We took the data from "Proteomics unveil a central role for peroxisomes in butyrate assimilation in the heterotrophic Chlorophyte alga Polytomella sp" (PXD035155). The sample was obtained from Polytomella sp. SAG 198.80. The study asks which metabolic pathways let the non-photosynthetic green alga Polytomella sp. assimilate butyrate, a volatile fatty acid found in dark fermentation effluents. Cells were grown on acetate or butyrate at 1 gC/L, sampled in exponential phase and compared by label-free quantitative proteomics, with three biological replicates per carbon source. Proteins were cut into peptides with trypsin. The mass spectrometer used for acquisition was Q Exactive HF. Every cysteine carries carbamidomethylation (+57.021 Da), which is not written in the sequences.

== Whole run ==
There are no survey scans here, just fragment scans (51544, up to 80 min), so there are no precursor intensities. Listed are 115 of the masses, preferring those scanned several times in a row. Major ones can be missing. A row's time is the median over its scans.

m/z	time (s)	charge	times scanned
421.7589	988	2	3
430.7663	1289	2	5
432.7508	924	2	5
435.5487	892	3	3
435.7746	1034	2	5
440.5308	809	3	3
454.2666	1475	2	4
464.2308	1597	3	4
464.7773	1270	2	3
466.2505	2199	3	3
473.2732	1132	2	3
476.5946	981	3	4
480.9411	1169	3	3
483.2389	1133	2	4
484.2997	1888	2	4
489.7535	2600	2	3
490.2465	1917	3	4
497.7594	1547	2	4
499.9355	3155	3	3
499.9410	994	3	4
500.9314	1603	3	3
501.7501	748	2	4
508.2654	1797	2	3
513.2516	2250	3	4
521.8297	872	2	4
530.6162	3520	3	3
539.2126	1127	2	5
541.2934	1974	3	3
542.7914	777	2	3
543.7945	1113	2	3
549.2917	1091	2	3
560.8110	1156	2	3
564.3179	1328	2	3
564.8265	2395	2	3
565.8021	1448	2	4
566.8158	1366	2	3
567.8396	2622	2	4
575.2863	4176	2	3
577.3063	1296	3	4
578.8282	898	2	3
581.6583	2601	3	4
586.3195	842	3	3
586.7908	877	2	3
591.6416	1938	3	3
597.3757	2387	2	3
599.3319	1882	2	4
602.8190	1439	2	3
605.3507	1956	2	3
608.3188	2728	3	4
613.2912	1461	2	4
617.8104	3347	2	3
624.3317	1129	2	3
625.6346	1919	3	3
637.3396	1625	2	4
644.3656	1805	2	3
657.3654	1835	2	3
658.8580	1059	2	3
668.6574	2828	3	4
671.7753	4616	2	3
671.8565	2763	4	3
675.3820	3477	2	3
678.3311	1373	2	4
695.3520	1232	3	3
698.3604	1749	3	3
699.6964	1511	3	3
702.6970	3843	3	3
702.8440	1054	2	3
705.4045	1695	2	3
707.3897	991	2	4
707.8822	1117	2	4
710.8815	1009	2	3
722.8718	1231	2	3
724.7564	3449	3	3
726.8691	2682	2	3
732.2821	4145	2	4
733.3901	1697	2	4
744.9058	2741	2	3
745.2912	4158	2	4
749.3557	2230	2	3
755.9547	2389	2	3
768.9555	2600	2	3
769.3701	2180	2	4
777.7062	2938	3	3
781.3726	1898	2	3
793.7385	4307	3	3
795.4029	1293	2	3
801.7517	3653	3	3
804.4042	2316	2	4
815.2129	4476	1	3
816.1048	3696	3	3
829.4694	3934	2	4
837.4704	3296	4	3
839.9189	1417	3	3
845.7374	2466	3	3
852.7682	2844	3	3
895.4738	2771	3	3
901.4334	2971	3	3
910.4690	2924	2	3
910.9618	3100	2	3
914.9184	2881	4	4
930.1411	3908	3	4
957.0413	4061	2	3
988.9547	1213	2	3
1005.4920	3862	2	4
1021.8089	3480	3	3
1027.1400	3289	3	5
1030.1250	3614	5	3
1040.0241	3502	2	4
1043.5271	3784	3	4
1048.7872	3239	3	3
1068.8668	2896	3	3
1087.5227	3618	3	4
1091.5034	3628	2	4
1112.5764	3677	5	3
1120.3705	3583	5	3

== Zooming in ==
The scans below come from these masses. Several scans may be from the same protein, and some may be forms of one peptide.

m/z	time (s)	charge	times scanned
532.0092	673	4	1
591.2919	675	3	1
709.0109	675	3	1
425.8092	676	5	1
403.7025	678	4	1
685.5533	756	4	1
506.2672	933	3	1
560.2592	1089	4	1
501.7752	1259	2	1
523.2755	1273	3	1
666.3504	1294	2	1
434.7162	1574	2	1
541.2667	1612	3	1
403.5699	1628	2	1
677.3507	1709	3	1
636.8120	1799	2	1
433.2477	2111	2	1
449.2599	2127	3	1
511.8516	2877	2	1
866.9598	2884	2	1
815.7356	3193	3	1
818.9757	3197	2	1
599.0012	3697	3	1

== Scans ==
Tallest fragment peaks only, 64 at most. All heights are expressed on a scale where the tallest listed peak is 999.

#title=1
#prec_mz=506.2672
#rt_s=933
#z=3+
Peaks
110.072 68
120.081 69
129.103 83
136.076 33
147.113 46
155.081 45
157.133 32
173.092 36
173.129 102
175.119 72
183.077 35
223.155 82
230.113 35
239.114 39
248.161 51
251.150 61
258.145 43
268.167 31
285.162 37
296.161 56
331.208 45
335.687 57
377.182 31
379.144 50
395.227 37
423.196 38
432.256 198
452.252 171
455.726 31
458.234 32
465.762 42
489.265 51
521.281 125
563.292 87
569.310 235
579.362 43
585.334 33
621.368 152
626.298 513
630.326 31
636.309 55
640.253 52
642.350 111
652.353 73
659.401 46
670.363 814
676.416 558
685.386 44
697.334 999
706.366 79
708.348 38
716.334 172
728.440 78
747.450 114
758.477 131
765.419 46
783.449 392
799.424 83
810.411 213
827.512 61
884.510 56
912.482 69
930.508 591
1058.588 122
Leading candidate: QAASTQFITHTVGR
Conf.: 99%
Fragment assignments: {"110.072": "H immonium", "120.081": "F immonium", "175.119": "y1", "183.077": "b2-NH3", "230.113": "internal-AAS", "258.145": "internal-TVG", "285.162": "y5^2", "331.208": "y3", "335.687": "y6^2", "377.182": "internal-TQF", "432.256": "y4", "465.762": "y8^2", "521.281": "y9-NH3^2", "569.310": "y5", "652.353": "y6-H2O", "670.363": "y6", "716.334": "b7-H2O", "783.449": "y7", "930.508": "y8", "1058.588": "y9"}

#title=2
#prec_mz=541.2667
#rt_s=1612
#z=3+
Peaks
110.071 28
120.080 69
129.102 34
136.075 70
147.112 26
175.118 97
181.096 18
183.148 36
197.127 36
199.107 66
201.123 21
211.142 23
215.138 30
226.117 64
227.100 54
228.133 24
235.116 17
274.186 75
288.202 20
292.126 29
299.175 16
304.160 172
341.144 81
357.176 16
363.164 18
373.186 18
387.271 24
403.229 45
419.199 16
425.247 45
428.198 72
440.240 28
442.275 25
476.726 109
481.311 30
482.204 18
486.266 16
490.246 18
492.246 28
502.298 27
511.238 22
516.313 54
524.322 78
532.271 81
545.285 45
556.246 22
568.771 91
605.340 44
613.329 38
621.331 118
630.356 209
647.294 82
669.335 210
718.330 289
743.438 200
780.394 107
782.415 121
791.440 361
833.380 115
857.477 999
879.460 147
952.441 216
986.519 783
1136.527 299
Leading candidate: FPQLPSPHADLDER
Conf.: 99%
Fragment assignments: {"110.071": "H immonium", "120.080": "F immonium", "175.118": "y1", "304.160": "y2", "373.186": "b3", "419.199": "y7-H2O^2", "428.198": "y7^2", "476.726": "y8^2", "486.266": "b4", "492.246": "y13^3", "511.238": "y9-H2O^2", "532.271": "y4", "568.771": "y10^2", "647.294": "y5", "718.330": "y6", "952.441": "y8", "1136.527": "y10"}

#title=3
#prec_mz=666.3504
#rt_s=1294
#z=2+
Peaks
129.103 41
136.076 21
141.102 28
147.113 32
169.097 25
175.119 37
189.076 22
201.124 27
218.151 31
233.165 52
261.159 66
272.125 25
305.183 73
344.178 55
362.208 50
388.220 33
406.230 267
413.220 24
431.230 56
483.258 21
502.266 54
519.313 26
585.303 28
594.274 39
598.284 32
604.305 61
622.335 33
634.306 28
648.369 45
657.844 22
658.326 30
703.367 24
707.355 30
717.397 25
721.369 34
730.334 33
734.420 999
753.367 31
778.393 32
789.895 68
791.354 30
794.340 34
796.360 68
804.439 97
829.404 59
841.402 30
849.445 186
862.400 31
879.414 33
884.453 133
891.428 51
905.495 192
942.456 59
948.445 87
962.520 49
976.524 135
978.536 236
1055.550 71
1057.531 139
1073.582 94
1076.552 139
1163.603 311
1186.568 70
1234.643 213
Leading candidate: unknown

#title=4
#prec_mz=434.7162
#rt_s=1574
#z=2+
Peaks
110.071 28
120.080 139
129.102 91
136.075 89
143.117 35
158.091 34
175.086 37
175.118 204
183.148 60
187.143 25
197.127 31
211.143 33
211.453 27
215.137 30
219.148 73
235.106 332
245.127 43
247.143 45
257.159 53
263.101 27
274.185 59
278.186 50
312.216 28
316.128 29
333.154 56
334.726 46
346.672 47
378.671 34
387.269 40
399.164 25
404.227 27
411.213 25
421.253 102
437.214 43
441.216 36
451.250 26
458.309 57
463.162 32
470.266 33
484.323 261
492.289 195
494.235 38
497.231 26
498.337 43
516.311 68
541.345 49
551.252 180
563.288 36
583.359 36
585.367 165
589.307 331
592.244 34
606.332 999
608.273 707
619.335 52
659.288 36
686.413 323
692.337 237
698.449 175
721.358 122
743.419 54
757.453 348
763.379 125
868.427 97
Leading candidate: DFNAFVR
Conf.: 99%
Fragment assignments: {"120.080": "F immonium", "158.091": "y1-NH3", "175.118": "y1", "235.106": "a2", "257.159": "y2-NH3", "263.101": "b2", "274.185": "y2", "333.154": "internal-FNA", "404.227": "y3-NH3", "421.253": "y3", "492.289": "y4", "589.307": "y5-NH3", "606.332": "y5", "868.427": "precursor"}
Apparently also in the isolation window: GLITPIVR, charge 2, m/z 434.78; its peaks: y3 387.269, y4 484.323, y5 585.367, y6 698.449

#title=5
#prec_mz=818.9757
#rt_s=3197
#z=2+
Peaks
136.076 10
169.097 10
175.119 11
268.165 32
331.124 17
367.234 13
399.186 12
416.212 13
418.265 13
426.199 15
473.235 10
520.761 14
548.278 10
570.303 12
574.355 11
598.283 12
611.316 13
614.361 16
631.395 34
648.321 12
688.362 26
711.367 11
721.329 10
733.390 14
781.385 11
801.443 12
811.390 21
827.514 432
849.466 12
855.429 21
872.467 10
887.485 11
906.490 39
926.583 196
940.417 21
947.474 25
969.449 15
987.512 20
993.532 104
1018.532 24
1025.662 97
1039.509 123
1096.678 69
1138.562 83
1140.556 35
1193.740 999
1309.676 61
Leading candidate: GSGELPAVVPVPVFIR
Conf.: 99%
Fragment assignments: {"169.097": "internal-PA", "175.119": "y1", "268.165": "internal-PAV", "331.124": "b4", "367.234": "internal-PAVV", "426.199": "b5-H2O", "614.361": "y5-NH3", "631.395": "y5", "711.367": "b8", "827.514": "y7", "926.583": "y8", "1096.678": "y10", "1193.740": "y11"}

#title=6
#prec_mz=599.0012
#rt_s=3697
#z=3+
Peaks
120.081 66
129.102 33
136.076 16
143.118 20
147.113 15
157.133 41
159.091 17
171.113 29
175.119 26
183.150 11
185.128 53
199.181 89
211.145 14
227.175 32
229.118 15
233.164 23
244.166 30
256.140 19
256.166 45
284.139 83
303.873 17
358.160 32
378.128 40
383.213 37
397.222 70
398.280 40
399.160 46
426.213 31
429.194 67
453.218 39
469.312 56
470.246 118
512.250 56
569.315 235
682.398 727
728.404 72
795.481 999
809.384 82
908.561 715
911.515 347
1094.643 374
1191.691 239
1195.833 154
Leading candidate: ILFDDPWLILVSHAR
Conf.: 99%
Fragment assignments: {"120.081": "F immonium", "159.091": "W immonium", "175.119": "y1", "199.181": "a2", "227.175": "b2", "284.139": "internal-PW", "378.128": "internal-FDD", "383.213": "y3", "397.222": "internal-PWL", "453.218": "y4-NH3", "470.246": "y4", "512.250": "internal-DPWL", "569.315": "y5", "682.398": "y6", "795.481": "y7", "908.561": "y8", "1094.643": "y9", "1191.691": "y10"}

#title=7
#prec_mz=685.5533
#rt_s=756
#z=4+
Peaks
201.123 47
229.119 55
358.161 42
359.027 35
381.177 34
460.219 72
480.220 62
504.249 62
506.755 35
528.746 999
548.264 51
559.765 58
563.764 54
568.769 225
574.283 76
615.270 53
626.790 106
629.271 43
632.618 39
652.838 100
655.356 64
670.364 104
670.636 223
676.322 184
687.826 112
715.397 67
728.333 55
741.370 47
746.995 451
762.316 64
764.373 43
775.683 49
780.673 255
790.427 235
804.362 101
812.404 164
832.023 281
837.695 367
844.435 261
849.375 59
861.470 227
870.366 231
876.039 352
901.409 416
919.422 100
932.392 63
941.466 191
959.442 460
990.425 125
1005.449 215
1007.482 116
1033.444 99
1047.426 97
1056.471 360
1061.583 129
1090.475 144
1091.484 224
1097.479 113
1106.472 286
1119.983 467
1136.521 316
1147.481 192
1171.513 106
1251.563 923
Leading candidate: IDGNTGGDDRDQMIDEYNRPNSEK
Conf.: 99%
Fragment assignments: {"201.123": "a2", "229.119": "b2", "358.161": "internal-IDE", "504.249": "y8^2", "559.765": "y9-H2O^2", "568.769": "y9^2", "574.283": "y5", "615.270": "b7", "670.636": "y16^3", "746.995": "y19^3", "780.673": "y20^3", "837.695": "y22^3", "844.435": "y7", "876.039": "y23^3", "1005.449": "y16^2", "1007.482": "y8", "1091.484": "y18^2", "1119.983": "y19^2", "1136.521": "y9", "1251.563": "y10"}

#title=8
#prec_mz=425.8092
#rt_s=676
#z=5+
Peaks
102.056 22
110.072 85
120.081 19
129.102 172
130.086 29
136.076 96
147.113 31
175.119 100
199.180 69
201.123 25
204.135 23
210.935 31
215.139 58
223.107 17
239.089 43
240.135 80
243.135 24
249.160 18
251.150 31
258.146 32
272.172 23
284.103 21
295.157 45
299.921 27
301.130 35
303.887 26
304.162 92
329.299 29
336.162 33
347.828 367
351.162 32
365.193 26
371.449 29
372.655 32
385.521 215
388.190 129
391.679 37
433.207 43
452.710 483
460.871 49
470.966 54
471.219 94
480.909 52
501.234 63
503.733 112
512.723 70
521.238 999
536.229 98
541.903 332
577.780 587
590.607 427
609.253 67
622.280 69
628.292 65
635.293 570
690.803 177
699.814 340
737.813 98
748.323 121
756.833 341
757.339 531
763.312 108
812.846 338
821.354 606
Leading candidate: LLEKENEDLHEADREER
Conf.: 99%
Fragment assignments: {"102.056": "E immonium", "110.072": "H immonium", "175.119": "y1", "199.180": "a2", "215.139": "internal-LE-CO", "240.135": "internal-EK-H2O", "243.135": "internal-LE", "251.150": "internal-LH", "258.146": "internal-EK", "295.157": "y4^2", "304.162": "y2", "347.828": "y8^3", "385.521": "y9^3", "388.190": "y6^2", "433.207": "y3", "452.710": "y7^2", "512.723": "y8-NH3^2", "521.238": "y8^2", "577.780": "y9^2", "590.607": "y14^3", "635.293": "y10^2", "690.803": "y11-H2O^2", "699.814": "y11^2", "748.323": "y12-NH3^2", "756.833": "y12^2", "757.339": "y12^2+i", "812.846": "y13-NH3^2", "821.354": "y13^2"}

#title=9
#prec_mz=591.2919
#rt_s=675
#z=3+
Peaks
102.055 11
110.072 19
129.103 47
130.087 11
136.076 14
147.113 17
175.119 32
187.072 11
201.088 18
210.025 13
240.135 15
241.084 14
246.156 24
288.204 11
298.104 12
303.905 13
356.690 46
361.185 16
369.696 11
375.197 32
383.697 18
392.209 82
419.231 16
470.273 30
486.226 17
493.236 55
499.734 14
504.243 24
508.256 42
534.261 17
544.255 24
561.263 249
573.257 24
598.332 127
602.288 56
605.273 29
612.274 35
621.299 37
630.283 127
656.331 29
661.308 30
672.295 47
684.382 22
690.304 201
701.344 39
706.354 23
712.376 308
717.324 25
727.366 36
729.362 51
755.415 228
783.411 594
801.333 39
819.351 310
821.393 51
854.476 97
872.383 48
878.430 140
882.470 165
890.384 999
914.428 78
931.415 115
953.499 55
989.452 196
Leading candidate: LRAEQNAVAEEGEEAR
Conf.: 99%
Fragment assignments: {"102.055": "E immonium", "175.119": "y1", "187.072": "internal-EG", "201.088": "internal-AE", "246.156": "y2", "356.690": "b6^2", "375.197": "y3", "383.697": "b7-NH3^2", "392.209": "b7^2", "470.273": "b4", "486.226": "y4-H2O", "504.243": "y4", "561.263": "y5", "598.332": "b5", "672.295": "y6-H2O", "684.382": "a6", "690.304": "y6", "712.376": "b6", "755.415": "a7", "783.411": "b7", "801.333": "y7-H2O", "819.351": "y7", "872.383": "y8-H2O", "890.384": "y8", "989.452": "y9"}

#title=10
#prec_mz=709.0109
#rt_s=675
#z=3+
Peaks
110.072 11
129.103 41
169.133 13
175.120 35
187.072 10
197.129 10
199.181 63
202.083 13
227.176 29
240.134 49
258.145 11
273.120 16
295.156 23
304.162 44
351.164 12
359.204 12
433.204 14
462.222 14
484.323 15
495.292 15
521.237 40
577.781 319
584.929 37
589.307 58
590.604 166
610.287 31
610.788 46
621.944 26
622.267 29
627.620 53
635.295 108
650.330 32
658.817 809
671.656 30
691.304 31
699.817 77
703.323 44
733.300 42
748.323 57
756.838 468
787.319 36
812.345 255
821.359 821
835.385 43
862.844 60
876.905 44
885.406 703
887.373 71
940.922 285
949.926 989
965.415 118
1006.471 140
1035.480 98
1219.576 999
Same neutral mass as scan 8, at another charge and at about the same time. Recurring here: scan 8's y4^2, y8^2, y9^2, y10^2, y11^2, y12^2, y13^2 and y14^3.
Leading candidate: LLEKENEDLHEADREER
Conf.: 99%
Fragment assignments: {"110.072": "H immonium", "175.120": "y1", "187.072": "internal-AD", "199.181": "a2", "227.176": "b2", "240.134": "internal-EK-H2O", "258.145": "internal-EK", "295.156": "y4^2", "304.162": "y2", "433.204": "y3", "521.237": "y8^2", "577.781": "y9^2", "589.307": "y4", "590.604": "y14^3", "635.295": "y10^2", "691.304": "y11-NH3^2", "699.817": "y11^2", "748.323": "y12-NH3^2", "756.838": "y12^2", "821.359": "y13^2", "885.406": "y14^2", "940.922": "y15-H2O^2", "949.926": "y15^2", "1006.471": "y16^2"}

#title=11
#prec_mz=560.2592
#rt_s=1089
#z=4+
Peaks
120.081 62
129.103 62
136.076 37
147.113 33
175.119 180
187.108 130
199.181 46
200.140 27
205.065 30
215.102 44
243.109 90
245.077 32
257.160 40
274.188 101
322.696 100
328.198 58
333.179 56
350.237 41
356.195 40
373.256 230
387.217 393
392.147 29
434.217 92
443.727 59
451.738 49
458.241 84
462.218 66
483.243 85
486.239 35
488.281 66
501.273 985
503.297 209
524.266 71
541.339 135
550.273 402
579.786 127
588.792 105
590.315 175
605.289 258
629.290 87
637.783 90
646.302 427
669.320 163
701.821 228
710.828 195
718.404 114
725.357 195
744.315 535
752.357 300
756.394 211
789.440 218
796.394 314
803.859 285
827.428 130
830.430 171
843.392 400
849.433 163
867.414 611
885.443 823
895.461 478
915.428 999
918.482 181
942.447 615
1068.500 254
Leading candidate: AGNLFEDAEDEEEAKKEGEK
Conf.: 99%
Fragment assignments: {"120.081": "F immonium", "129.103": "y1-H2O", "147.113": "y1", "243.109": "b3", "328.198": "a4", "333.179": "y3", "356.195": "b4", "462.218": "y4", "486.239": "b5-NH3", "524.266": "y9^2", "579.786": "y10-H2O^2", "588.792": "y10^2", "590.315": "y5", "637.783": "y11-NH3^2", "646.302": "y11^2", "701.821": "y12-H2O^2", "710.828": "y12^2", "718.404": "y6", "789.440": "y7", "803.859": "y14^2", "918.482": "y8"}

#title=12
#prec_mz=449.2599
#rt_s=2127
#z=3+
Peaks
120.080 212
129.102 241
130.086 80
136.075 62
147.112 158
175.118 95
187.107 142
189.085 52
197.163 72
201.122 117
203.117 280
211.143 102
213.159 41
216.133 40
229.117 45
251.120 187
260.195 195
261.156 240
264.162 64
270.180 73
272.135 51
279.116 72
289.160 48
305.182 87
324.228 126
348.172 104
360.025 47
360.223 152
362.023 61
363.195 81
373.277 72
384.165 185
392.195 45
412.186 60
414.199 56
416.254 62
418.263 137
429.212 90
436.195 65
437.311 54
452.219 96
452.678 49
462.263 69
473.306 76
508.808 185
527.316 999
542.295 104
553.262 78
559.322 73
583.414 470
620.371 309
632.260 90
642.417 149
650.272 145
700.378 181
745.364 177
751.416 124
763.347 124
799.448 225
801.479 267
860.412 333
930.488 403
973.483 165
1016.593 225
Leading candidate: unidentified

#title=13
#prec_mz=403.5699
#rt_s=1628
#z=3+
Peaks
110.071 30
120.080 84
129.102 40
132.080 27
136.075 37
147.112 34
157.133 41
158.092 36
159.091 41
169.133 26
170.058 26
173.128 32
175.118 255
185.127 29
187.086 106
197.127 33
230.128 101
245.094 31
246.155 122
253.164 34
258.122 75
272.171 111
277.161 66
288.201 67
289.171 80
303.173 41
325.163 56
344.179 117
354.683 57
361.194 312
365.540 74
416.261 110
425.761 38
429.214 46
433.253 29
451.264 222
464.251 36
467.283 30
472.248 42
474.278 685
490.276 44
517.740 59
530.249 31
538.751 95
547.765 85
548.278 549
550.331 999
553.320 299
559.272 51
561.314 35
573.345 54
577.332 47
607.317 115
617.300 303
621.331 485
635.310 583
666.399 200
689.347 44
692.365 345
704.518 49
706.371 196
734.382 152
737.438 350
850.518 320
Leading candidate: IPM[+15.9949]LAIHLQR as its M+1 isotope
Conf.: 98%
Fragment assignments: {"110.071": "H immonium", "158.092": "y1-NH3", "175.118": "y1", "277.161": "y4^2", "303.173": "y2", "365.540": "y9^3", "416.261": "y3", "425.761": "y7^2", "553.320": "y4", "666.399": "y5", "737.438": "y6", "850.518": "y7"}

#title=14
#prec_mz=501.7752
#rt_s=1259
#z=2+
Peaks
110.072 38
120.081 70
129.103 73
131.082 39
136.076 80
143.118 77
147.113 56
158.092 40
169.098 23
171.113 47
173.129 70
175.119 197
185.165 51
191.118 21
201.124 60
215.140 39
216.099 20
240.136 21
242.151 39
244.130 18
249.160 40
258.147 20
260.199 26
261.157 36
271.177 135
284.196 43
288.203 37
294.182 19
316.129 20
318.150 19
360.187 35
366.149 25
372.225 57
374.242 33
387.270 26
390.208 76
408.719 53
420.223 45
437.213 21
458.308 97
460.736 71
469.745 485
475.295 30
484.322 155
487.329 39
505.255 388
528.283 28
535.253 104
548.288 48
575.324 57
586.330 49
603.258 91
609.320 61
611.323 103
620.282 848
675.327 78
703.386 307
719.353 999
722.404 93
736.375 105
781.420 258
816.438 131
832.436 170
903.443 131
Leading candidate: GIIVN[+0.9840]GCIR
Conf.: 99%
Fragment assignments: {"143.118": "a2", "158.092": "y1-NH3", "171.113": "b2", "175.119": "y1", "271.177": "y2-NH3", "284.196": "b3", "288.203": "y2", "505.255": "y4", "603.258": "y5-NH3", "620.282": "y5", "719.353": "y6", "832.436": "y7"}

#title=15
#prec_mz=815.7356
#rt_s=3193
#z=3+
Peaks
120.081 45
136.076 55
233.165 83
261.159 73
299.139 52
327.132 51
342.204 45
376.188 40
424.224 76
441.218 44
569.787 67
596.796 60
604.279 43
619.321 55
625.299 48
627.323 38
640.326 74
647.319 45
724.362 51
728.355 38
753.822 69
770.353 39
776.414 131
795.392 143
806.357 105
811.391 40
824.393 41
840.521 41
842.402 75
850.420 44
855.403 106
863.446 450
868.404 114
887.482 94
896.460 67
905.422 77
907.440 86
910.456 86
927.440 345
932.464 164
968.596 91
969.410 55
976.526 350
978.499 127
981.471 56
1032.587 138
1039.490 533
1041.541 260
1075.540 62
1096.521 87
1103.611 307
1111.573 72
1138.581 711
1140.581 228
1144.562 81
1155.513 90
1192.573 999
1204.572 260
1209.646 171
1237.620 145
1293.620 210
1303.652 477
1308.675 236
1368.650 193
Leading candidate: LLDFINYSWTPYHAVEYASR
Conf.: 90%
Fragment assignments: {"120.081": "F immonium", "136.076": "Y immonium", "342.204": "b3", "596.796": "y10^2", "625.299": "y5", "647.319": "y11^2", "724.362": "y6", "795.392": "y7", "932.464": "y8", "1192.573": "y10", "1293.620": "y11"}

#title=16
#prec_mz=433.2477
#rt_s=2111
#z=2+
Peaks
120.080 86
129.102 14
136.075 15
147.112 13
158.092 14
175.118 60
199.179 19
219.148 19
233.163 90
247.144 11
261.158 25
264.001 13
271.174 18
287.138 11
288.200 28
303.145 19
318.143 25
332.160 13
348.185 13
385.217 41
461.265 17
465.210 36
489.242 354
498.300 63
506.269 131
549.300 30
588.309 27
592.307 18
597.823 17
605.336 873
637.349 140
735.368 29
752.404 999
Leading candidate: no confident match

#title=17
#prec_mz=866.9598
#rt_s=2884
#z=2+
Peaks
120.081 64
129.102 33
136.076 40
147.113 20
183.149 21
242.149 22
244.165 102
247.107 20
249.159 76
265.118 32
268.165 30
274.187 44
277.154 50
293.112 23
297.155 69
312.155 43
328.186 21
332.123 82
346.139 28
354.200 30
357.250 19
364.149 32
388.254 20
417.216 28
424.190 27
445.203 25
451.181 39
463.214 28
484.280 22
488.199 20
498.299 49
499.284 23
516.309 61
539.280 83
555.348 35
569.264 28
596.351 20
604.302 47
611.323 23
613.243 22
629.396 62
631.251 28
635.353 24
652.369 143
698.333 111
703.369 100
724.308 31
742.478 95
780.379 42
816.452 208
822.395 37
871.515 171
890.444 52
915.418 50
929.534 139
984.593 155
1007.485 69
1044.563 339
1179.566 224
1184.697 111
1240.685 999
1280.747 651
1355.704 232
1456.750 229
Leading candidate: YLTDPVDIIVQSDVR
Conf.: 99%
Fragment assignments: {"136.076": "Y immonium", "249.159": "a2", "274.187": "y2", "277.154": "b2", "312.155": "internal-DPV", "328.186": "internal-VDI", "604.302": "y5", "703.369": "y6", "816.452": "y7", "929.534": "y8", "1044.563": "y9", "1240.685": "y11", "1355.704": "y12", "1456.750": "y13"}
Apparently also in the isolation window: DSFTPAQLELIQQLK, charge 2, m/z 865.97; its peaks: y1 147.113, y3 388.254, b4 451.181, y4 516.309, y5 629.396, y6 742.478, y7 871.515, y11 1280.747

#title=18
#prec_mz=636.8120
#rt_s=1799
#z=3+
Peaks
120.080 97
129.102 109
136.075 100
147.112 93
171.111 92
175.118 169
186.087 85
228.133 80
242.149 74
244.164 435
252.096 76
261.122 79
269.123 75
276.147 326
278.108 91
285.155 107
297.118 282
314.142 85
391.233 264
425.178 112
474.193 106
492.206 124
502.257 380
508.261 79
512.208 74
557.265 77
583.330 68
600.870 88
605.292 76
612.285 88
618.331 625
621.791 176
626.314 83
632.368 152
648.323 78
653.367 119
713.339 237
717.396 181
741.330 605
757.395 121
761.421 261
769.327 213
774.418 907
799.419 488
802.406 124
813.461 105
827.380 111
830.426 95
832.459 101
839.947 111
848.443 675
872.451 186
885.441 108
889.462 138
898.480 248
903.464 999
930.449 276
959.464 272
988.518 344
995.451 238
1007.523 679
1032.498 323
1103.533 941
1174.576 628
Leading candidate: unassigned

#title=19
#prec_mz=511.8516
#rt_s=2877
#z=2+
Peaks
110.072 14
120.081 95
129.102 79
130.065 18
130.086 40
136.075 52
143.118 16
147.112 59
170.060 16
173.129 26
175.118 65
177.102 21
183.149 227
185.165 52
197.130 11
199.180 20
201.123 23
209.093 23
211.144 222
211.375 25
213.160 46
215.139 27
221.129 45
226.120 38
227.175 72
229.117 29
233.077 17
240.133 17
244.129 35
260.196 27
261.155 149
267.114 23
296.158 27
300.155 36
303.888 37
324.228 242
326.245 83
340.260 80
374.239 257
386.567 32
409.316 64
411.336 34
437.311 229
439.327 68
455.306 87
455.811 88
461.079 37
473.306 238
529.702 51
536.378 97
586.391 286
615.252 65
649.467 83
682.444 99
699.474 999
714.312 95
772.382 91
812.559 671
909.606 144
Leading candidate: LPLLLVLNK
Conf.: 99%
Fragment assignments: {"129.102": "y1-H2O", "130.086": "y1-NH3", "147.112": "y1", "183.149": "a2", "185.165": "internal-LV-CO", "199.180": "internal-LL-CO", "211.144": "b2", "213.160": "internal-LV", "227.175": "internal-LL", "244.129": "y2-NH3", "261.155": "y2", "324.228": "b3", "326.245": "internal-LLV", "340.260": "internal-LLL", "374.239": "y3", "409.316": "a4", "437.311": "b4", "439.327": "internal-LLLV", "455.306": "y8^2", "455.811": "y8^2+i", "473.306": "y4", "536.378": "internal-PLLLV", "586.391": "y5", "649.467": "b6", "682.444": "y6-NH3", "699.474": "y6", "812.559": "y7", "909.606": "y8"}

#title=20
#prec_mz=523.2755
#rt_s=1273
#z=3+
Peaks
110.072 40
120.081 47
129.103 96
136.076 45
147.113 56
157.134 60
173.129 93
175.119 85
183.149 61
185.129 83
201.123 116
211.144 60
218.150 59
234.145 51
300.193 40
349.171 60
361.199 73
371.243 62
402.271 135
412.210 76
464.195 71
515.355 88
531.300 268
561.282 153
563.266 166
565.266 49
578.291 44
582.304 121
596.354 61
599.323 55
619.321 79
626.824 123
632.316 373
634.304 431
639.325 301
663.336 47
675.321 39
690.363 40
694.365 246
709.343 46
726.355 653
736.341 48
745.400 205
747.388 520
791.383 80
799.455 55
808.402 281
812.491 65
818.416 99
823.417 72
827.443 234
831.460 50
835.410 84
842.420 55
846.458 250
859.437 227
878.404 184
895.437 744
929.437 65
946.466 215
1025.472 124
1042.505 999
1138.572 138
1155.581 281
Leading candidate: IAEPLFSNYGGNKR as its M+2 isotope
Conf.: 99%
Fragment assignments: {"120.081": "F immonium", "136.076": "Y immonium", "157.134": "a2", "175.119": "y1", "185.129": "b2", "531.300": "y5", "578.291": "y10^2", "626.824": "y11^2", "694.365": "y6", "791.383": "y7-NH3", "808.402": "y7", "878.404": "y8-NH3", "895.437": "y8", "1025.472": "y9-NH3", "1042.505": "y9", "1138.572": "y10-NH3", "1155.581": "y10"}

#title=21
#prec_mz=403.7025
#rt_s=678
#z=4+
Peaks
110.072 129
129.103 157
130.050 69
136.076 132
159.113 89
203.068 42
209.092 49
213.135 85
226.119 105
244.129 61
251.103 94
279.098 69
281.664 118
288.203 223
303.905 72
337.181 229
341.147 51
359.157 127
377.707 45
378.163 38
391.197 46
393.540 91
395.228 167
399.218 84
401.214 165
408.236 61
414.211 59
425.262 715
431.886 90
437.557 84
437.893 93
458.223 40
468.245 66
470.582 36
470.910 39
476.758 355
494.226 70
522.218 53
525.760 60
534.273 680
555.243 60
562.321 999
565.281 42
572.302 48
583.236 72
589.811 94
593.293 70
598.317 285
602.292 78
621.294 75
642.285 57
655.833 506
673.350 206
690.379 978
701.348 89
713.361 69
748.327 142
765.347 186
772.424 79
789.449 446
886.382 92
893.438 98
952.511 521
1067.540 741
Leading candidate: DSVDKDYVQHHIR
Conf.: 99%
Fragment assignments: {"110.072": "H immonium", "136.076": "Y immonium", "203.068": "b2", "213.135": "y3^2", "244.129": "internal-DK", "251.103": "internal-DY-CO", "279.098": "internal-DY", "281.664": "y4^2", "288.203": "y2", "337.181": "y5-NH3^2", "359.157": "internal-DKD", "391.197": "internal-YVQ", "395.228": "y6^2", "399.218": "y9^3", "408.236": "y3-NH3", "425.262": "y3", "437.557": "y10^3", "437.893": "y10^3+i", "458.223": "internal-VDKD", "468.245": "y7-NH3^2", "470.582": "y11^3", "476.758": "y7^2", "522.218": "internal-DKDY", "525.760": "y8-NH3^2", "534.273": "y8^2", "562.321": "y4", "589.811": "y9-NH3^2", "598.317": "y9^2", "655.833": "y10^2", "673.350": "y5-NH3", "690.379": "y5", "772.424": "y6-NH3", "789.449": "y6", "952.511": "y7", "1067.540": "y8"}

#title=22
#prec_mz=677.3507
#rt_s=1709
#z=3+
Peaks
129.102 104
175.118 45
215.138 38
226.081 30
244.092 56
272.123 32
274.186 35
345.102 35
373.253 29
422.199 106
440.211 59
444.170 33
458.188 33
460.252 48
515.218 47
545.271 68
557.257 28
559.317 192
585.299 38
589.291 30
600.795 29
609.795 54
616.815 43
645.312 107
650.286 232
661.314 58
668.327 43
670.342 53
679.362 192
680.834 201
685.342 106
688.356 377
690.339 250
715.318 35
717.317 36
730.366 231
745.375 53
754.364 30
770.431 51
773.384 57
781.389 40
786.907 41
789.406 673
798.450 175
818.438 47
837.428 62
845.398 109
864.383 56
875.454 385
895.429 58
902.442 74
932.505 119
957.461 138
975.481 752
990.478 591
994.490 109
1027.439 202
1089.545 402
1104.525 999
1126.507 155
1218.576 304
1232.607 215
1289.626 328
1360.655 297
Leading candidate: ENLTLVAAEVDGKTEGEVR
Conf.: 99%
Fragment assignments: {"175.118": "y1", "226.081": "b2-H2O", "244.092": "b2", "272.123": "internal-AAE", "274.186": "y2", "440.211": "b4-H2O", "460.252": "y4", "545.271": "y10^2", "589.291": "y5", "600.795": "y11-H2O^2", "609.795": "y11^2", "645.312": "y12^2", "680.834": "y13^2", "690.339": "y6", "730.366": "y14^2", "786.907": "y15^2", "818.438": "y7", "837.428": "y16^2", "875.454": "y8", "990.478": "y9", "1089.545": "y10", "1218.576": "y11", "1289.626": "y12", "1360.655": "y13"}

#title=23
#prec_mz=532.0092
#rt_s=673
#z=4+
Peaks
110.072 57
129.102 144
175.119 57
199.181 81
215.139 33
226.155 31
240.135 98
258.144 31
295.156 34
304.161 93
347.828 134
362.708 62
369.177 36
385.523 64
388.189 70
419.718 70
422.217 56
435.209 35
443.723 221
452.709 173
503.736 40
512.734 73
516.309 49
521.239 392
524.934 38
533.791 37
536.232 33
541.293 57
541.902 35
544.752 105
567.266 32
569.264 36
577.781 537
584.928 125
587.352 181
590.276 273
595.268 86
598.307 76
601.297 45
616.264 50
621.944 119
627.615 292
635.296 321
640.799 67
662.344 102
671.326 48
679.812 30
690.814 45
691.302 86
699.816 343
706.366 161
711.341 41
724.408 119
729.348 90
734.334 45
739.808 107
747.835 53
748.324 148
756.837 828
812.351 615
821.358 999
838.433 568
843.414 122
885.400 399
Same neutral mass as scan 8, at another charge and at about the same time. The peaks in common include scan 8's y8^2, y8^3, y9^2, y9^3, y10^2, y11^2, y12^2 and y13^2.
Leading candidate: LLEKENEDLHEADREER
Conf.: 99%
Fragment assignments: {"110.072": "H immonium", "175.119": "y1", "199.181": "a2", "240.135": "internal-EK-H2O", "258.144": "internal-EK", "295.156": "y4^2", "304.161": "y2", "347.828": "y8^3", "385.523": "y9^3", "388.189": "y6^2", "419.718": "b7-H2O^2", "452.709": "y7^2", "503.736": "y16^4", "521.239": "y8^2", "569.264": "y9-NH3^2", "577.781": "y9^2", "635.296": "y10^2", "690.814": "y11-H2O^2", "691.302": "y11-NH3^2", "699.816": "y11^2", "747.835": "y12-H2O^2", "748.324": "y12-NH3^2", "756.837": "y12^2", "812.351": "y13-H2O^2", "821.358": "y13^2", "838.433": "b7-H2O", "885.400": "y14^2"}

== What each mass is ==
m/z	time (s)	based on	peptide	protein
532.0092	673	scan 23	LLEKENEDLHEADREER	Uncharacterized protein (A0A7S0YKU7)
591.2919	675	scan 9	LRAEQNAVAEEGEEAR	Uncharacterized protein (A0A7S0YKU7)
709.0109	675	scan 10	LLEKENEDLHEADREER	Uncharacterized protein (A0A7S0YKU7)
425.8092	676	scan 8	LLEKENEDLHEADREER	Uncharacterized protein (A0A7S0YKU7)
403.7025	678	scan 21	DSVDKDYVQHHIR	NADPH--hemoprotein reductase (A0A7S0YGA9)
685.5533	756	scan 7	IDGNTGGDDRDQMIDEYNRPNSEK	Uncharacterized protein (A0A7S0YKU7)
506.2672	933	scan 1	QAASTQFITHTVGR	Prephenate/arogenate dehydrogenase domain-containing protein (A0A7S0UJ84)
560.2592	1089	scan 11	AGNLFEDAEDEEEAKKEGEK	Presequence protease mitochondrial-type C-terminal domain-containing protein (A0A7S0UYD4)
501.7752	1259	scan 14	GIIVN[+0.9840]GCIR	4-hydroxy-4-methyl-2-oxoglutarate aldolase (A0A7S0VJ91)
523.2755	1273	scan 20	IAEPLFSNYGGNKR as its M+2 isotope	4-hydroxy-4-methyl-2-oxoglutarate aldolase (A0A7S0VJ91)
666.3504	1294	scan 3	unknown	-
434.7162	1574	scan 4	DFNAFVR	Uncharacterized protein (A0A7S0YKU7)
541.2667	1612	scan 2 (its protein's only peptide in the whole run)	FPQLPSPHADLDER	Methyltransferase type 11 domain-containing protein (A0A7S0UWG5) (rests on one peptide)
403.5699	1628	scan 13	IPM[+15.9949]LAIHLQR as its M+1 isotope	aspartyl aminopeptidase (A0A7S0YAC3)
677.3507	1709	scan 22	ENLTLVAAEVDGKTEGEVR	Uncharacterized protein (A0A7S0YKU7)
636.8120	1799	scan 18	unknown	-
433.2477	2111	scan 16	unknown	-
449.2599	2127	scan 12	unknown	-
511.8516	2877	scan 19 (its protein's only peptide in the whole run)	LPLLLVLNK	GPN-loop GTPase (A0A7S0UST4) (rests on one peptide)
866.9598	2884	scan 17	YLTDPVDIIVQSDVR	4-hydroxy-4-methyl-2-oxoglutarate aldolase (A0A7S0VJ91)
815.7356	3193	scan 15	LLDFINYSWTPYHAVEYASR	aspartyl aminopeptidase (A0A7S0YAC3)
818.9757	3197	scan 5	GSGELPAVVPVPVFIR	NADPH--hemoprotein reductase (A0A7S0YGA9)
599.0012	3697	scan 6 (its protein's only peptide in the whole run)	ILFDDPWLILVSHAR	Fibronectin type-III domain-containing protein (A0A7S0Y9Y4) (rests on one peptide)

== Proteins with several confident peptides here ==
- Scans 4, 7, 8, 9, 10, 22 and 23: 5 peptides of Uncharacterized protein (PPAR00522_LOCUS17364, A0A7S0YKU7, Polytomella parva). These scans cover residues 74-89, 513-536, 851-857, 865-883 and 1006-1022 of its 1025 residues.
- Scans 5 and 21: 2 peptides of NADPH--hemoprotein reductase (PPAR00522_LOCUS5132, A0A7S0YGA9, Polytomella parva). These scans cover residues 81-96 and 182-194 of its 245 residues.
- Scans 13 and 15: 2 peptides of aspartyl aminopeptidase (PPAR00522_LOCUS1995, A0A7S0YAC3, Polytomella parva). These scans cover residues 74-93 and 227-236 of its 377 residues.
- Scans 14, 17 and 20: 3 peptides of 4-hydroxy-4-methyl-2-oxoglutarate aldolase (PPAR00522_LOCUS21019, A0A7S0VJ91, Polytomella parva). These scans cover residues 16-44 and 103-111 of its 174 residues.